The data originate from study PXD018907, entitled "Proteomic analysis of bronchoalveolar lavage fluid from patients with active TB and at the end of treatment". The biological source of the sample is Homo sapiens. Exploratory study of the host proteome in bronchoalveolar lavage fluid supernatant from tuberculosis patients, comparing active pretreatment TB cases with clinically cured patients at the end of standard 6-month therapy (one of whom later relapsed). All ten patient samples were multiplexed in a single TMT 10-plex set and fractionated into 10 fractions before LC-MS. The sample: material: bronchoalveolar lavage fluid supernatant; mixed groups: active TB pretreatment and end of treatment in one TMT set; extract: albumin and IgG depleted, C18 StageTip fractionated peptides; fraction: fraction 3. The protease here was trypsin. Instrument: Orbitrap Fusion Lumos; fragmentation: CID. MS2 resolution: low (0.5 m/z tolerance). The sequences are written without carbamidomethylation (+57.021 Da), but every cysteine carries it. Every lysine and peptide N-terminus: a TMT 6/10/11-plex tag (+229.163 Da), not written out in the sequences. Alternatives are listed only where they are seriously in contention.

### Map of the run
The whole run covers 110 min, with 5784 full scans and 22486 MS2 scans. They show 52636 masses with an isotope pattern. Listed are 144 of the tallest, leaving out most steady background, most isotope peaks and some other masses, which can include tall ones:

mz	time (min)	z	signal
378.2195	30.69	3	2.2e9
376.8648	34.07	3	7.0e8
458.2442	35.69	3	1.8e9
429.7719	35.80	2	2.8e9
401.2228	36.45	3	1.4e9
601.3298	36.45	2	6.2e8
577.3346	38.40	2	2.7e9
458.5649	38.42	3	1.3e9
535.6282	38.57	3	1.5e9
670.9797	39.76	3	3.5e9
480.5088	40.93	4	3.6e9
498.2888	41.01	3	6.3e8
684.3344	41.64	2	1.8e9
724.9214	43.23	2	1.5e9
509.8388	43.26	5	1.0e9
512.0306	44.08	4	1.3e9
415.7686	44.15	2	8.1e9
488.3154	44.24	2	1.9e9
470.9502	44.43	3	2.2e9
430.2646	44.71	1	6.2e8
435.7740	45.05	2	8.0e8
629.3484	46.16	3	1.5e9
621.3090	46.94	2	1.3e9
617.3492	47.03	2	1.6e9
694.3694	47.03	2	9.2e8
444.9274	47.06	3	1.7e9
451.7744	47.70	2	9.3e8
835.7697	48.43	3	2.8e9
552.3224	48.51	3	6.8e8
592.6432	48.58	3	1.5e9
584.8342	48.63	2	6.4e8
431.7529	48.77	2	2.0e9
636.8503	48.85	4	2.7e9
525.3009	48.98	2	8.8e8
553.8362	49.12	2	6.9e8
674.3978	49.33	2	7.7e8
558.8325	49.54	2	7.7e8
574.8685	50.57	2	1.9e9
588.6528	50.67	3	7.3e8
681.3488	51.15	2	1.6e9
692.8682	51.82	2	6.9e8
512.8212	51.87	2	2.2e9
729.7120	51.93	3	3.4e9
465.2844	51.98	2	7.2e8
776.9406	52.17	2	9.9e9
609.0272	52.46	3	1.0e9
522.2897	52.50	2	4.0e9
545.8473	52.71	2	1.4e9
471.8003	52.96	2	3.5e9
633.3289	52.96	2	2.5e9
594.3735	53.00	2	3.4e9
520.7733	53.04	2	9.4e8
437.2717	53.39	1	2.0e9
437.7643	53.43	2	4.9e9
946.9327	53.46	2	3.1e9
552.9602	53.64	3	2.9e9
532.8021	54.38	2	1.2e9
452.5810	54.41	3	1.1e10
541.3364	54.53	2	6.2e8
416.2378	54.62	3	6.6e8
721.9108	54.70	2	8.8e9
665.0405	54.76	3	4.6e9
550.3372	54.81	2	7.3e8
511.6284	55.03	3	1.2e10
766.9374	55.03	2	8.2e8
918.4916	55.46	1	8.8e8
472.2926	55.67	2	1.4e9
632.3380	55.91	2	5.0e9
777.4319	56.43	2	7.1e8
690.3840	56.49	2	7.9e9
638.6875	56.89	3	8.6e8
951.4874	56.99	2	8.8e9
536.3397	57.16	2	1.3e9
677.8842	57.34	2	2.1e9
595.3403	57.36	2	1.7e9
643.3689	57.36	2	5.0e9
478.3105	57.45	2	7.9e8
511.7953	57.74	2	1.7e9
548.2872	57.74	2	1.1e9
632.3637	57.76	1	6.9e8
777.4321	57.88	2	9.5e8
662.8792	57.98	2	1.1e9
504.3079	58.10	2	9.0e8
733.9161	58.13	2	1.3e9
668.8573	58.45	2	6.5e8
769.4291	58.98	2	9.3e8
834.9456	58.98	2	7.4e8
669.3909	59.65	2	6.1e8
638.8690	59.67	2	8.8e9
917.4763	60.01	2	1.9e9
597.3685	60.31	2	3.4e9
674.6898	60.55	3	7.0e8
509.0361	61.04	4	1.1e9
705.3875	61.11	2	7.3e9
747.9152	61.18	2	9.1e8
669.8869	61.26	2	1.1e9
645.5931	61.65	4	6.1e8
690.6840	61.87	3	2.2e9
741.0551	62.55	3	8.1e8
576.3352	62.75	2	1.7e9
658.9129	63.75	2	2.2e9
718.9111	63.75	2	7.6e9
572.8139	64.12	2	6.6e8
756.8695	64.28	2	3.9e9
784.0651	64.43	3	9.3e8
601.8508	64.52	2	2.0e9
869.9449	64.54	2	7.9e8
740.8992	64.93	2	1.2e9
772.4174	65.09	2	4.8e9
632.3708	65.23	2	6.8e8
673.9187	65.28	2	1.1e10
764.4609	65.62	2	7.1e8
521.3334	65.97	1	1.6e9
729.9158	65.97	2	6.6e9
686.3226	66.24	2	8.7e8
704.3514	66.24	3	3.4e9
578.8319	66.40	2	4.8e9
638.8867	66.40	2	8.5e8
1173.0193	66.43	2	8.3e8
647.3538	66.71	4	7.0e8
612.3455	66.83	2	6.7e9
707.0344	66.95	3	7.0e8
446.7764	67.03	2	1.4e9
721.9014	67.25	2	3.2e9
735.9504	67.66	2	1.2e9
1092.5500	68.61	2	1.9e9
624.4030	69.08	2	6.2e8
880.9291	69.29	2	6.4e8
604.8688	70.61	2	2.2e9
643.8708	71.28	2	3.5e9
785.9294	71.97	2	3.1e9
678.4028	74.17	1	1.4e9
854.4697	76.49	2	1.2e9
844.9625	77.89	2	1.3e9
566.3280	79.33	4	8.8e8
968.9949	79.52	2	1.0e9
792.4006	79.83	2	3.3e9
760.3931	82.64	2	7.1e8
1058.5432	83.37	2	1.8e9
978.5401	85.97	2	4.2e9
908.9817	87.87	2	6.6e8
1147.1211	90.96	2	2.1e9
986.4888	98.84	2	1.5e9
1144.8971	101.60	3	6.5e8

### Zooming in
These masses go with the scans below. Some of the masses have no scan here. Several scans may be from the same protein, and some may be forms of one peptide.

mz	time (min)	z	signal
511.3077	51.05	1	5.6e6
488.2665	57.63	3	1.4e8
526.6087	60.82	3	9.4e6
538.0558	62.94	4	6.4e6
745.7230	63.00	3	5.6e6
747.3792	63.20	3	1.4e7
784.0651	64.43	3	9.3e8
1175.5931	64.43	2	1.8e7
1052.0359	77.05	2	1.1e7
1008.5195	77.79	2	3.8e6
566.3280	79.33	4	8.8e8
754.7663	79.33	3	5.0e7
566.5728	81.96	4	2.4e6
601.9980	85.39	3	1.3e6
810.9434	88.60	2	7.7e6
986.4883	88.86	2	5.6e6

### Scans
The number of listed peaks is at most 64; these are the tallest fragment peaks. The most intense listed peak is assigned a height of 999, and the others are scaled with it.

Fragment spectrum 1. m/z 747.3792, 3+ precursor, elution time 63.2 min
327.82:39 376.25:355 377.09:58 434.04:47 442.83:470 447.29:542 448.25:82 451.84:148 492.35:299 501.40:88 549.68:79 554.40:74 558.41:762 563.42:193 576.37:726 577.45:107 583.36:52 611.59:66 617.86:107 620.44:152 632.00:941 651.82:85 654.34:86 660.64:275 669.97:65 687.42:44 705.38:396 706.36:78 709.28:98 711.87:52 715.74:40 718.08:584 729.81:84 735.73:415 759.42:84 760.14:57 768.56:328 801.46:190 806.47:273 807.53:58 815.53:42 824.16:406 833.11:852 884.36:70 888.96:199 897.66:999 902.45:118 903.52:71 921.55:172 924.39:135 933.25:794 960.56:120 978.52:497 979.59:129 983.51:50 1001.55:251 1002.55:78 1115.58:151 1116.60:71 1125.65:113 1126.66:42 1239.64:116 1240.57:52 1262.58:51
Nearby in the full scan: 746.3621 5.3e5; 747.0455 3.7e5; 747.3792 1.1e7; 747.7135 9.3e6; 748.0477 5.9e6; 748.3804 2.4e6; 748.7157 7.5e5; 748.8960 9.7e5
Top candidate: HSEAFTVNFGDTEEAK
How sure: 99%
Could also be: n/a
From: Alpha-1-antitrypsin (SERPINA1, P01009)
Labelled peaks: 327.82 = b(4)++, 376.25 = y(1), 377.09 = y(1) iso1, 447.29 = y(2), 448.25 = y(2) iso1, 451.84 = b(6)++, 501.40 = b(7)++, 554.40 = y(8)-H2O++, 558.41 = b(8)++, 563.42 = y(8)++, 576.37 = y(3), 577.45 = y(3) iso1, 583.36 = b(3), 620.44 = y(9)++, 632.00 = b(9)++, 651.82 = b(10)-NH3++ or b(10)-H2O++, 654.34 = b(4), 660.64 = b(10)++, 669.97 = y(10)++, 687.42 = y(4)-H2O, 705.38 = y(4), 706.36 = y(4) iso1, 718.08 = b(11)++, 759.42 = b(12)-H2O++, 768.56 = b(12)++, 801.46 = b(5), 806.47 = y(5), 807.53 = y(5) iso1, 833.11 = b(13)++, 897.66 = b(14)++, 902.45 = b(6), 921.55 = y(6), 924.39 = b(15)-NH3++ or b(15)-H2O++, 933.25 = b(15)++, 960.56 = y(7)-H2O, 978.52 = y(7), 979.59 = y(7) iso1, 983.51 = b(7)-H2O, 1001.55 = b(7), 1002.55 = b(7) iso1, 1115.58 = b(8), 1116.60 = b(8) iso1, 1125.65 = y(8), 1126.66 = y(8) iso1, 1239.64 = y(9), 1240.57 = y(9) iso1, 1262.58 = b(9)

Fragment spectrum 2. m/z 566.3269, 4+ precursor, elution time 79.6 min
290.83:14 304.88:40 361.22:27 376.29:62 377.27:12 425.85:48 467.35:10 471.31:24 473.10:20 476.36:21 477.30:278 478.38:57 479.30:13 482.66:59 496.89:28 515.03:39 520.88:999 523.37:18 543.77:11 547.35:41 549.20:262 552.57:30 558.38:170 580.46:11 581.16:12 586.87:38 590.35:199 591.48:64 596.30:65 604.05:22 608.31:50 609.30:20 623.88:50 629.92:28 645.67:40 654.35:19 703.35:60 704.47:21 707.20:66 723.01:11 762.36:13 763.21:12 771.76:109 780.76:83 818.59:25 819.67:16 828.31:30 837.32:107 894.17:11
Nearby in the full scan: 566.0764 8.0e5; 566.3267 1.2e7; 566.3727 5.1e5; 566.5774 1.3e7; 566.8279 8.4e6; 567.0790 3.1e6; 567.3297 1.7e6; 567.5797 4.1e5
Top candidate: LQHLENELTHDIITK
How sure: 99%
Could also be: n/a
From: Alpha-1-antitrypsin (SERPINA1, P01009)
Labelled peaks: 361.22 = b(4)++, 376.29 = y(1), 377.27 = y(1) iso1, 425.85 = b(5)++, 471.31 = b(2), 477.30 = y(2), 520.88 = b(11)+++, 547.35 = b(7)++, 558.38 = b(12)+++, 590.35 = y(3), 591.48 = y(3) iso1, 608.31 = b(3), 609.30 = b(3) iso1, 780.76 = b(11)++, 818.59 = y(5), 819.67 = y(5) iso1, 837.32 = b(12)++

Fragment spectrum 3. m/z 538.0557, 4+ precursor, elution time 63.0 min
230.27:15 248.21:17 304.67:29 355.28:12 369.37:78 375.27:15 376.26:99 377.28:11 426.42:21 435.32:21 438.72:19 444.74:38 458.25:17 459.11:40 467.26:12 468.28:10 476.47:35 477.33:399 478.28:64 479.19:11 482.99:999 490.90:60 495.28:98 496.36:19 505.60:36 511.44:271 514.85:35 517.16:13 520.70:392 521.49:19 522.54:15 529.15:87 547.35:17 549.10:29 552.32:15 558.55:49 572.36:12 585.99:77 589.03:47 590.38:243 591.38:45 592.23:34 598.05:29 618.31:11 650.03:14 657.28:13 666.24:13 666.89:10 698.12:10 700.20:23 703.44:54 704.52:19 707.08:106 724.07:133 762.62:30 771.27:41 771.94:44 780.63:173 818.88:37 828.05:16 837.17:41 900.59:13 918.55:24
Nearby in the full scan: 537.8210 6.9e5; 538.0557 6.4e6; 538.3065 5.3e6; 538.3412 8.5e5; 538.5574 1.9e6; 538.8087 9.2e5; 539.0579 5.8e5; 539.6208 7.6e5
Compared with scan 2, this peptide measures about 113.08 Da lighter. Recurring here: scan 2's y(1), y(2) and y(3). Shifted by that mass, divided by the ion's charge: scan 2's b(3) to 495.28 (b(2) here), b(4)++ to 304.67 (b(3)++ here), b(5)++ to 369.37 (b(4)++ here), b(7)++ to 490.90 (b(6)++ here), b(11)++ to 724.07 (b(10)++ here).
Top candidate: QHLENELTHDIITK
How sure: 99%
Could also be: n/a
From: Alpha-1-antitrypsin (SERPINA1, P01009)
Labelled peaks: 304.67 = b(3)++, 369.37 = b(4)++, 376.26 = y(1), 377.28 = y(1) iso1, 426.42 = b(5)++, 477.33 = y(2), 482.99 = b(10)+++, 490.90 = b(6)++, 495.28 = b(2), 496.36 = b(2) iso1, 520.70 = b(11)+++, 529.15 = y(7)++, 590.38 = y(3), 703.44 = y(4), 704.52 = y(4) iso1, 707.08 = y(10)++, 724.07 = b(10)++, 780.63 = b(11)++, 837.17 = b(12)++

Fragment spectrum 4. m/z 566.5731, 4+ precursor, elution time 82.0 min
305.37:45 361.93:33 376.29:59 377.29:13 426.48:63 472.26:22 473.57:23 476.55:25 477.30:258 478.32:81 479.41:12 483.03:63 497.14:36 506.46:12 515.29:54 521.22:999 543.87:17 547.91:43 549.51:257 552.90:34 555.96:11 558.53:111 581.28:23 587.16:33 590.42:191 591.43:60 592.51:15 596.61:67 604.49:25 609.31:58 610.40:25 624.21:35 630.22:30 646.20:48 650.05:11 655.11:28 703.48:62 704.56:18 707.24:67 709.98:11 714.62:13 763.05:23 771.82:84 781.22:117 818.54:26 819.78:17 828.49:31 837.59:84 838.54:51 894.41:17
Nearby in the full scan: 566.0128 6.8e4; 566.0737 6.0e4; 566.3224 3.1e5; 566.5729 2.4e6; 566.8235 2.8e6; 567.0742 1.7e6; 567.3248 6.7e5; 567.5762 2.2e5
Against scan 2, the neutral mass is about 0.98 Da heavier. Shared peaks include that scan's b(11)++, b(11)+++, b(12)++, y(1), y(2), y(3) and y(5).
Top candidate: LQ[+0.9840]HLENELTHDIITK
How sure: 85%
Could also be: LQHLEN[+0.9840]ELTHDIITK (prob. 10%)
From: Alpha-1-antitrypsin (SERPINA1, P01009)
Labelled peaks, assuming the first: 376.29 = y(1), 377.29 = y(1) iso1, 472.26 = b(2), 477.30 = y(2), 478.32 = y(2) iso1, 521.22 = b(11)+++, 547.91 = b(7)++, 581.28 = a(3), 590.42 = y(3), 604.49 = b(8)++, 609.31 = b(3), 610.40 = b(3) iso1, 703.48 = y(4), 704.56 = y(4) iso1, 771.82 = y(11)++ or b(11)-H2O++, 781.22 = b(11)++, 818.54 = y(5), 837.59 = b(12)++

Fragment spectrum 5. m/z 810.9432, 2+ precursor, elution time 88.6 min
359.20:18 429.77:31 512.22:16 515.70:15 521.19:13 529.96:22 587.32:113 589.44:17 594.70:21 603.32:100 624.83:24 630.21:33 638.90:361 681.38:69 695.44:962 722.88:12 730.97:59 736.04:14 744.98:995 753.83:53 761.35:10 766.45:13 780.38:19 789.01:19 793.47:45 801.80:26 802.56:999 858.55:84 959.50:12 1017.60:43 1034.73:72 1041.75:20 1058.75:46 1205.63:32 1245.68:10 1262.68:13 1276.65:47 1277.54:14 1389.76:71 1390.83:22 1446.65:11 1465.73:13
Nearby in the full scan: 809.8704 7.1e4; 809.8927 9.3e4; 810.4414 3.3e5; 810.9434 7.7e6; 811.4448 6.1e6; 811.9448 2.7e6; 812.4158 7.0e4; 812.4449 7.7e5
Top candidate: ELDRDTVFALVN
How sure: 99%
Could also be: n/a
From: Alpha-1-antitrypsin (SERPINA1, P01009)
Labelled peaks: 359.20 = b(1), 529.96 = b(7)++, 587.32 = b(3), 603.32 = b(8)++, 638.90 = b(9)++, 695.44 = b(10)++, 744.98 = b(11)++, 801.80 = p-H2O++, 858.55 = b(5), 959.50 = b(6), 1017.60 = y(9)-NH3, 1034.73 = y(9), 1058.75 = b(7), 1205.63 = b(8), 1276.65 = b(9), 1277.54 = b(9) iso1, 1389.76 = b(10), 1390.83 = b(10) iso1

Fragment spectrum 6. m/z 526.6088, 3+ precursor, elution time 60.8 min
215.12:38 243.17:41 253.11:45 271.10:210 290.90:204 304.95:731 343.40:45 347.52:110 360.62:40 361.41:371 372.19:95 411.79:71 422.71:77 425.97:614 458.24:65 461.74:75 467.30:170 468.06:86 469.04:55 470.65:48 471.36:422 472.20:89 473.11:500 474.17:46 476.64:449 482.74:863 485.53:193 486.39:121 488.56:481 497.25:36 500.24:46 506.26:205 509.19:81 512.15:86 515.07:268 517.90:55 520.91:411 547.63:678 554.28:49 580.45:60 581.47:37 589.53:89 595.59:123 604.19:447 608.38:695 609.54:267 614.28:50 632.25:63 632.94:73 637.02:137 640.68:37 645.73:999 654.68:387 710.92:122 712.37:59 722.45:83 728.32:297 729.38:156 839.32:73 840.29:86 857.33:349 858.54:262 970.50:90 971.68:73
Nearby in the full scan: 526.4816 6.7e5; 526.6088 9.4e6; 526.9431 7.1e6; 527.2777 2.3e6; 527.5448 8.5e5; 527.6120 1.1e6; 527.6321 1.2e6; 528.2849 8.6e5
Relative to scan 2, the neutral mass is about 684.47 Da lighter. Shared peaks include scan 2's b(2), b(3), b(4)++, b(5)++ and b(7)++.
Top candidate: LQHLENELTHD
How sure: 99%
Could also be: n/a
From: Alpha-1-antitrypsin (SERPINA1, P01009)
Labelled peaks: 243.17 = y(4)++, 253.11 = y(2)-H2O, 271.10 = y(2), 304.95 = b(3)++, 343.40 = b(1), 361.41 = b(4)++, 372.19 = y(3), 425.97 = b(5)++, 467.30 = y(4)-H2O, 471.36 = b(2), 472.20 = b(2) iso1, 482.74 = b(6)++, 520.91 = p-H2O+++, 547.63 = b(7)++, 554.28 = y(9)++, 580.45 = a(3), 604.19 = b(8)++, 608.38 = b(3), 609.54 = b(3) iso1, 614.28 = y(5), 654.68 = b(9)++, 728.32 = y(6), 729.38 = y(6) iso1, 839.32 = y(7)-H2O, 857.33 = y(7), 970.50 = y(8)

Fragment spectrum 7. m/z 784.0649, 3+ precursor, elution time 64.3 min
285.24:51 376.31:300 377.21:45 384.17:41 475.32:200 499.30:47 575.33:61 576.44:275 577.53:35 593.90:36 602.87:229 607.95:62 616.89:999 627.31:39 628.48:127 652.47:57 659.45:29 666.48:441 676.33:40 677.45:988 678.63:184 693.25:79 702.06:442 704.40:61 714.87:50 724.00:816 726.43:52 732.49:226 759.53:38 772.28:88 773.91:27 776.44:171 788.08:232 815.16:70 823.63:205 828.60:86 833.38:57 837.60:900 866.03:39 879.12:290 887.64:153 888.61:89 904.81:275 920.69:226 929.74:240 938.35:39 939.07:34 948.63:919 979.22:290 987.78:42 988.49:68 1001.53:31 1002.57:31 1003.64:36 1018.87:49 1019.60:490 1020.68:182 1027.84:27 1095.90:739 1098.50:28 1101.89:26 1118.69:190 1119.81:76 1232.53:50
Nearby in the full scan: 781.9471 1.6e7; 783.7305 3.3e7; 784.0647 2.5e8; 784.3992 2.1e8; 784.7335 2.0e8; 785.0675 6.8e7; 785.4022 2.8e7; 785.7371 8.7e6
Top candidate: DTEEEDFHVDQVTTVK
How sure: 99%
Could also be: n/a
From: Alpha-1-antitrypsin (SERPINA1, P01009)
Labelled peaks: 376.31 = y(1), 377.21 = y(1) iso1, 475.32 = y(2), 575.33 = b(3), 576.44 = y(3), 577.53 = y(3) iso1, 616.89 = b(8)++, 628.48 = y(9)++, 659.45 = y(4)-H2O, 666.48 = b(9)++, 676.33 = a(4), 677.45 = y(4), 678.63 = y(4) iso1, 702.06 = y(10)++, 704.40 = b(4), 714.87 = b(10)-H2O++, 724.00 = b(10)++, 776.44 = y(5), 788.08 = b(11)++, 828.60 = b(12)-H2O++, 833.38 = b(5), 837.60 = b(12)++, 879.12 = b(13)-H2O++, 887.64 = y(6)-NH3 or b(13)++, 929.74 = b(14)-H2O++, 979.22 = b(15)-H2O++, 1001.53 = y(7)-H2O, 1003.64 = y(15)++, 1019.60 = y(7), 1020.68 = y(7) iso1, 1118.69 = y(8), 1119.81 = y(8) iso1, 1232.53 = b(8)

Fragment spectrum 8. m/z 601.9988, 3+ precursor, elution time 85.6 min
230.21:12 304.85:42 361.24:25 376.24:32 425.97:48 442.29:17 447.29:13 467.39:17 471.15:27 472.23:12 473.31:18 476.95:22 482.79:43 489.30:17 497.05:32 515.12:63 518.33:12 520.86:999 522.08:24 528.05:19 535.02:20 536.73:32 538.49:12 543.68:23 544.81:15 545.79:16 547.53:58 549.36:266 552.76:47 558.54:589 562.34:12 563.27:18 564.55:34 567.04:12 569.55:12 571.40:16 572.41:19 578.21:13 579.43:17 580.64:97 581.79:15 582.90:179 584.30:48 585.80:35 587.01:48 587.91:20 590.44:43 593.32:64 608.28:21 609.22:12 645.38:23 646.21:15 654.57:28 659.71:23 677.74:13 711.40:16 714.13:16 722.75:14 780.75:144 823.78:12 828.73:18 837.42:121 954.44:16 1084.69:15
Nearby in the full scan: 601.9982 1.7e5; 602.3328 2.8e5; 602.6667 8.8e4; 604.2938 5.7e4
Relative to scan 6, this peptide measures about 226.17 Da heavier. The peaks in common include that scan's b(2), b(3), b(3)++, b(4)++, b(5)++, b(6)++, b(7)++ and b(9)++.
Top candidate: LQHLENELTHDII
How sure: 99%
Could also be: n/a
From: Alpha-1-antitrypsin (SERPINA1, P01009)
Labelled peaks: 304.85 = b(3)++, 361.24 = b(4)++, 425.97 = b(5)++, 471.15 = b(2), 482.79 = b(6)++, 520.86 = b(11)+++, 547.53 = b(7)++, 558.54 = b(12)+++, 608.28 = b(3), 645.38 = b(9)-H2O++, 654.57 = b(9)++, 780.75 = b(11)++, 837.42 = b(12)++

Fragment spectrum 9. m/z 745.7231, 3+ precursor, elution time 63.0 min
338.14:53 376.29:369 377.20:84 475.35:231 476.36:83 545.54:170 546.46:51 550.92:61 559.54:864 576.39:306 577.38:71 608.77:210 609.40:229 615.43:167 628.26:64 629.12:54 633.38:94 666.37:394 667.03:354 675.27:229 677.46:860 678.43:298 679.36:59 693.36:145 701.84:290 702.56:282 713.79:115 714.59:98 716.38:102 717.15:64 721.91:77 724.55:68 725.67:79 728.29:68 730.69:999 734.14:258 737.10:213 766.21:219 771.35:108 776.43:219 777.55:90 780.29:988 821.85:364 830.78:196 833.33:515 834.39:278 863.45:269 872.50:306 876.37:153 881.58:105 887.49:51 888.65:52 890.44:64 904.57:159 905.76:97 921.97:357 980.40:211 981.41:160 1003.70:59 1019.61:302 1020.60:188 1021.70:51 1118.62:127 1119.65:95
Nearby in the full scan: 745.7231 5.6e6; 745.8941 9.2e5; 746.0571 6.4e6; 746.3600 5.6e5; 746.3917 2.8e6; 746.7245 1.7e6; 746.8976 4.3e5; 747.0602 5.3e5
Relative to scan 7, this peptide measures about 115.03 Da lighter. The peaks in common include scan 7's y(2), y(3), y(4), y(5), y(7), y(8), y(9)++ and y(10)++. Shifted by that mass, divided by the ion's charge: scan 7's b(8)++ to 559.54 (b(7)++ here), b(9)++ to 608.77 (b(8)++ here), b(10)++ to 666.37 (b(9)++ here), b(11)++ to 730.69 (b(10)++ here), b(12)++ to 780.29 (b(11)++ here).
Top candidate: TEEEDFHVDQVTTVK
How sure: 99%
Could also be: n/a
From: Alpha-1-antitrypsin (SERPINA1, P01009)
Labelled peaks: 376.29 = y(1), 377.20 = y(1) iso1, 475.35 = y(2), 476.36 = y(2) iso1, 559.54 = b(7)++, 576.39 = y(3), 577.38 = y(3) iso1, 608.77 = b(8)++, 628.26 = y(9)++, 666.37 = b(9)++, 677.46 = y(4), 678.43 = y(4) iso1, 701.84 = y(10)++, 730.69 = b(10)++, 776.43 = y(5), 777.55 = y(5) iso1, 780.29 = b(11)++, 833.33 = b(5), 834.39 = b(5) iso1, 887.49 = y(6)-NH3, 888.65 = y(13)++, 904.57 = y(6), 905.76 = y(6) iso1, 980.40 = b(6), 981.41 = b(6) iso1, 1019.61 = y(7), 1020.60 = y(7) iso1, 1118.62 = y(8), 1119.65 = y(8) iso1

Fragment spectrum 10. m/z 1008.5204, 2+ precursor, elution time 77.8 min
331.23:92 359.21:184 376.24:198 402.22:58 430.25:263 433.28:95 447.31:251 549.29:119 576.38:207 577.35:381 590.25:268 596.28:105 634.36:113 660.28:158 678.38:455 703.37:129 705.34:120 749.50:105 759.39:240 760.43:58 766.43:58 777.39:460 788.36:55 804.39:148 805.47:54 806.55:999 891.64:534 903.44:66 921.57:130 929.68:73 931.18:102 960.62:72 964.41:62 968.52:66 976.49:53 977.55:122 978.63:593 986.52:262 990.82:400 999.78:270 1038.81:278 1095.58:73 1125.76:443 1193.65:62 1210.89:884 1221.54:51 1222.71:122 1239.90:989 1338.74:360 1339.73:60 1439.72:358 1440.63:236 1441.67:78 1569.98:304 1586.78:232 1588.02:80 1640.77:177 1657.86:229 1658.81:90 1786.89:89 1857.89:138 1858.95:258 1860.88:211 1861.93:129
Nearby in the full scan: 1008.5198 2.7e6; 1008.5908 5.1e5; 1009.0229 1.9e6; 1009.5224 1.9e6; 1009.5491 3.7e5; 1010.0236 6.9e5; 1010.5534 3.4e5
Compared with scan 1, this peptide measures about 224.09 Da lighter. The peaks in common include that scan's y(2), y(3), y(4), y(5), y(6), y(7), y(8) and y(9). Shifted by that mass: scan 1's b(3) to 359.21 (b(1) here), b(4) to 430.25 (b(2) here), b(5) to 577.35 (b(3) here), b(6) to 678.38 (b(4) here), b(7) to 777.39 (b(5) here).
Top candidate: EAFTVNFGDTEEAK
How sure: 99%
Could also be: n/a
From: Alpha-1-antitrypsin (SERPINA1, P01009)
Labelled peaks: 331.23 = a(1), 359.21 = b(1), 376.24 = y(1), 402.22 = a(2), 430.25 = b(2), 447.31 = y(2), 549.29 = a(3), 576.38 = y(3), 577.35 = b(3), 660.28 = b(4)-H2O, 678.38 = b(4), 705.34 = y(4), 749.50 = a(5), 759.39 = b(5)-H2O, 760.43 = b(5)-H2O iso1, 777.39 = b(5), 788.36 = y(5)-H2O, 806.55 = y(5), 891.64 = b(6), 903.44 = y(6)-H2O, 921.57 = y(6), 960.62 = y(7)-H2O, 978.63 = y(7), 999.78 = p-H2O++, 1038.81 = b(7), 1095.58 = b(8), 1125.76 = y(8), 1193.65 = b(9)-NH3, 1210.89 = b(9), 1221.54 = y(9)-H2O, 1222.71 = y(9)-NH3, 1239.90 = y(9), 1338.74 = y(10), 1339.73 = y(10) iso1, 1439.72 = y(11), 1569.98 = b(12), 1586.78 = y(12), 1640.77 = b(13), 1657.86 = y(13), 1658.81 = y(13) iso1

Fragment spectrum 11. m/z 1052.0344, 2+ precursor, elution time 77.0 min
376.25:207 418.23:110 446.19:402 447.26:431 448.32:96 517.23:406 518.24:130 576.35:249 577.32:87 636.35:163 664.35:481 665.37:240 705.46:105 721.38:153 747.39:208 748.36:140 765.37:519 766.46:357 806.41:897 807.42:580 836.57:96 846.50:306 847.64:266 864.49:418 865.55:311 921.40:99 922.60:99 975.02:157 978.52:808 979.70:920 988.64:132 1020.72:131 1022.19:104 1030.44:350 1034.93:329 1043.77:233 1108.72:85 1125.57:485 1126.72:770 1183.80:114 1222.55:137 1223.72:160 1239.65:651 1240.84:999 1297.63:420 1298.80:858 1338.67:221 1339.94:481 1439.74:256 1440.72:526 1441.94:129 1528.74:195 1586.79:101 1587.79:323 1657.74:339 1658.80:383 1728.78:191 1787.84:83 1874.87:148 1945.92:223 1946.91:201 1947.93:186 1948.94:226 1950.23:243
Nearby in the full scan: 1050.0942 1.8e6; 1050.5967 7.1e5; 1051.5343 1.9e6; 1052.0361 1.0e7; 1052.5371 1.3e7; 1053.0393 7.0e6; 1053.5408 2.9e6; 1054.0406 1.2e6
Against scan 10, this peptide measures about 87.03 Da heavier. The peaks in common include scan 10's y(6), y(7), y(8), y(9), y(10), y(11), y(12) and y(13). Moved by the same mass: scan 10's b(1) to 446.19 (b(2) here), b(2) to 517.23 (b(3) here), b(3) to 664.35 (b(4) here), b(4) to 765.37 (b(5) here), b(5) to 864.49 (b(6) here).
Top candidate: SEAFTVNFGDTEEAK
How sure: 99%
Could also be: n/a
From: Alpha-1-antitrypsin (SERPINA1, P01009)
Labelled peaks: 376.25 = y(1), 418.23 = a(2), 446.19 = b(2), 447.26 = y(2), 448.32 = y(2) iso1, 517.23 = b(3), 518.24 = b(3) iso1, 576.35 = y(3), 577.32 = y(3) iso1, 636.35 = a(4), 664.35 = b(4), 665.37 = b(4) iso1, 705.46 = y(4), 747.39 = b(5)-H2O, 765.37 = b(5), 806.41 = y(5), 807.42 = y(5) iso1, 846.50 = b(6)-H2O, 864.49 = b(6), 921.40 = y(6), 978.52 = y(7), 1125.57 = y(8), 1222.55 = y(9)-NH3, 1239.65 = y(9), 1297.63 = b(10), 1338.67 = y(10), 1439.74 = y(11), 1586.79 = y(12), 1657.74 = y(13), 1658.80 = y(13) iso1

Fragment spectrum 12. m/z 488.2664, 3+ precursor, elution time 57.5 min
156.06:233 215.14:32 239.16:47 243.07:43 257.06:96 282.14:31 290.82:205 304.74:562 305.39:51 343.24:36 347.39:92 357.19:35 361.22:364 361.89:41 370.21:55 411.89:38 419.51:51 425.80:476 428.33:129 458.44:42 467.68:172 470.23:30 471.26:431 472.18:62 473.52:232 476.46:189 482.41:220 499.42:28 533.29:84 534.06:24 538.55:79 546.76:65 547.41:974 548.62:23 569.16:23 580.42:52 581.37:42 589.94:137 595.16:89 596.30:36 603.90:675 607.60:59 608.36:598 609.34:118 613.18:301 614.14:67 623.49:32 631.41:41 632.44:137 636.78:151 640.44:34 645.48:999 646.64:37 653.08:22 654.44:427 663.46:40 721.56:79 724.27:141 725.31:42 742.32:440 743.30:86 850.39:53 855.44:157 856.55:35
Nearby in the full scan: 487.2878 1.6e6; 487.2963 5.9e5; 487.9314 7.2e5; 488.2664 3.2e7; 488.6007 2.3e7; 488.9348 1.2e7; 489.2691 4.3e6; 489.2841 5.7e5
Compared with scan 6, the neutral mass is about 115.03 Da lighter. Recurring here: scan 6's b(2), b(3), b(3)++, b(4)++, b(5)++, b(7)++, b(8)++ and b(9)++. Shifted by that mass: scan 6's y(2) to 156.06 (y(1) here), y(3) to 257.06 (y(2) here), y(6) to 613.18 (y(5) here), y(7) to 742.32 (y(6) here), y(8) to 855.44 (y(7) here).
Top candidate: LQHLENELTH
How sure: 99%
Could also be: n/a
From: Alpha-1-antitrypsin (SERPINA1, P01009)
Labelled peaks: 156.06 = y(1), 239.16 = y(2)-H2O, 257.06 = y(2), 304.74 = b(3)++, 343.24 = b(1), 361.22 = b(4)++, 370.21 = y(3), 425.80 = b(5)++, 428.33 = y(7)++, 471.26 = b(2), 472.18 = b(2) iso1, 482.41 = p-H2O+++, 547.41 = b(7)++, 580.42 = a(3), 603.90 = b(8)++, 608.36 = b(3), 609.34 = b(3) iso1, 613.18 = y(5), 614.14 = y(5) iso1, 645.48 = b(9)-H2O++, 654.44 = b(9)++, 721.56 = b(4), 724.27 = y(6)-H2O, 742.32 = y(6), 743.30 = y(6) iso1, 850.39 = b(5), 855.44 = y(7), 856.55 = y(7) iso1

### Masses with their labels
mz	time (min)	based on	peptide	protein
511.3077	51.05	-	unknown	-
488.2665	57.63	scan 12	LQHLENELTH	SERPINA1
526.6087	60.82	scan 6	LQHLENELTHD	SERPINA1
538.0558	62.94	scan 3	QHLENELTHDIITK	SERPINA1
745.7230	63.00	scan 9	TEEEDFHVDQVTTVK	SERPINA1
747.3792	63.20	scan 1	HSEAFTVNFGDTEEAK	SERPINA1
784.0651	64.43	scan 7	DTEEEDFHVDQVTTVK	SERPINA1
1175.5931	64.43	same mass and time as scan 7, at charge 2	DTEEEDFHVDQVTTVK	SERPINA1
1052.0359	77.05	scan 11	SEAFTVNFGDTEEAK	SERPINA1
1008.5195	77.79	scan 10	EAFTVNFGDTEEAK	SERPINA1
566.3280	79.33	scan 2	LQHLENELTHDIITK	SERPINA1
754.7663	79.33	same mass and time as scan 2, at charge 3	LQHLENELTHDIITK	SERPINA1
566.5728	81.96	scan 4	LQ[+0.9840]HLENELTHDIITK (site uncertain)	SERPINA1
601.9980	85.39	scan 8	LQHLENELTHDII	SERPINA1
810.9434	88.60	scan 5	ELDRDTVFALVN	SERPINA1
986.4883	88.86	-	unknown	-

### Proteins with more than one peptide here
- Scans 1, 2, 3, 4, 5, 6, 7, 8, 9, 10, 11 and 12: 11 peptides of Alpha-1-antitrypsin (SERPINA1, P01009). These scans cover residues 163-178, 199-210, 226-241 and 284-298 of its 418 residues.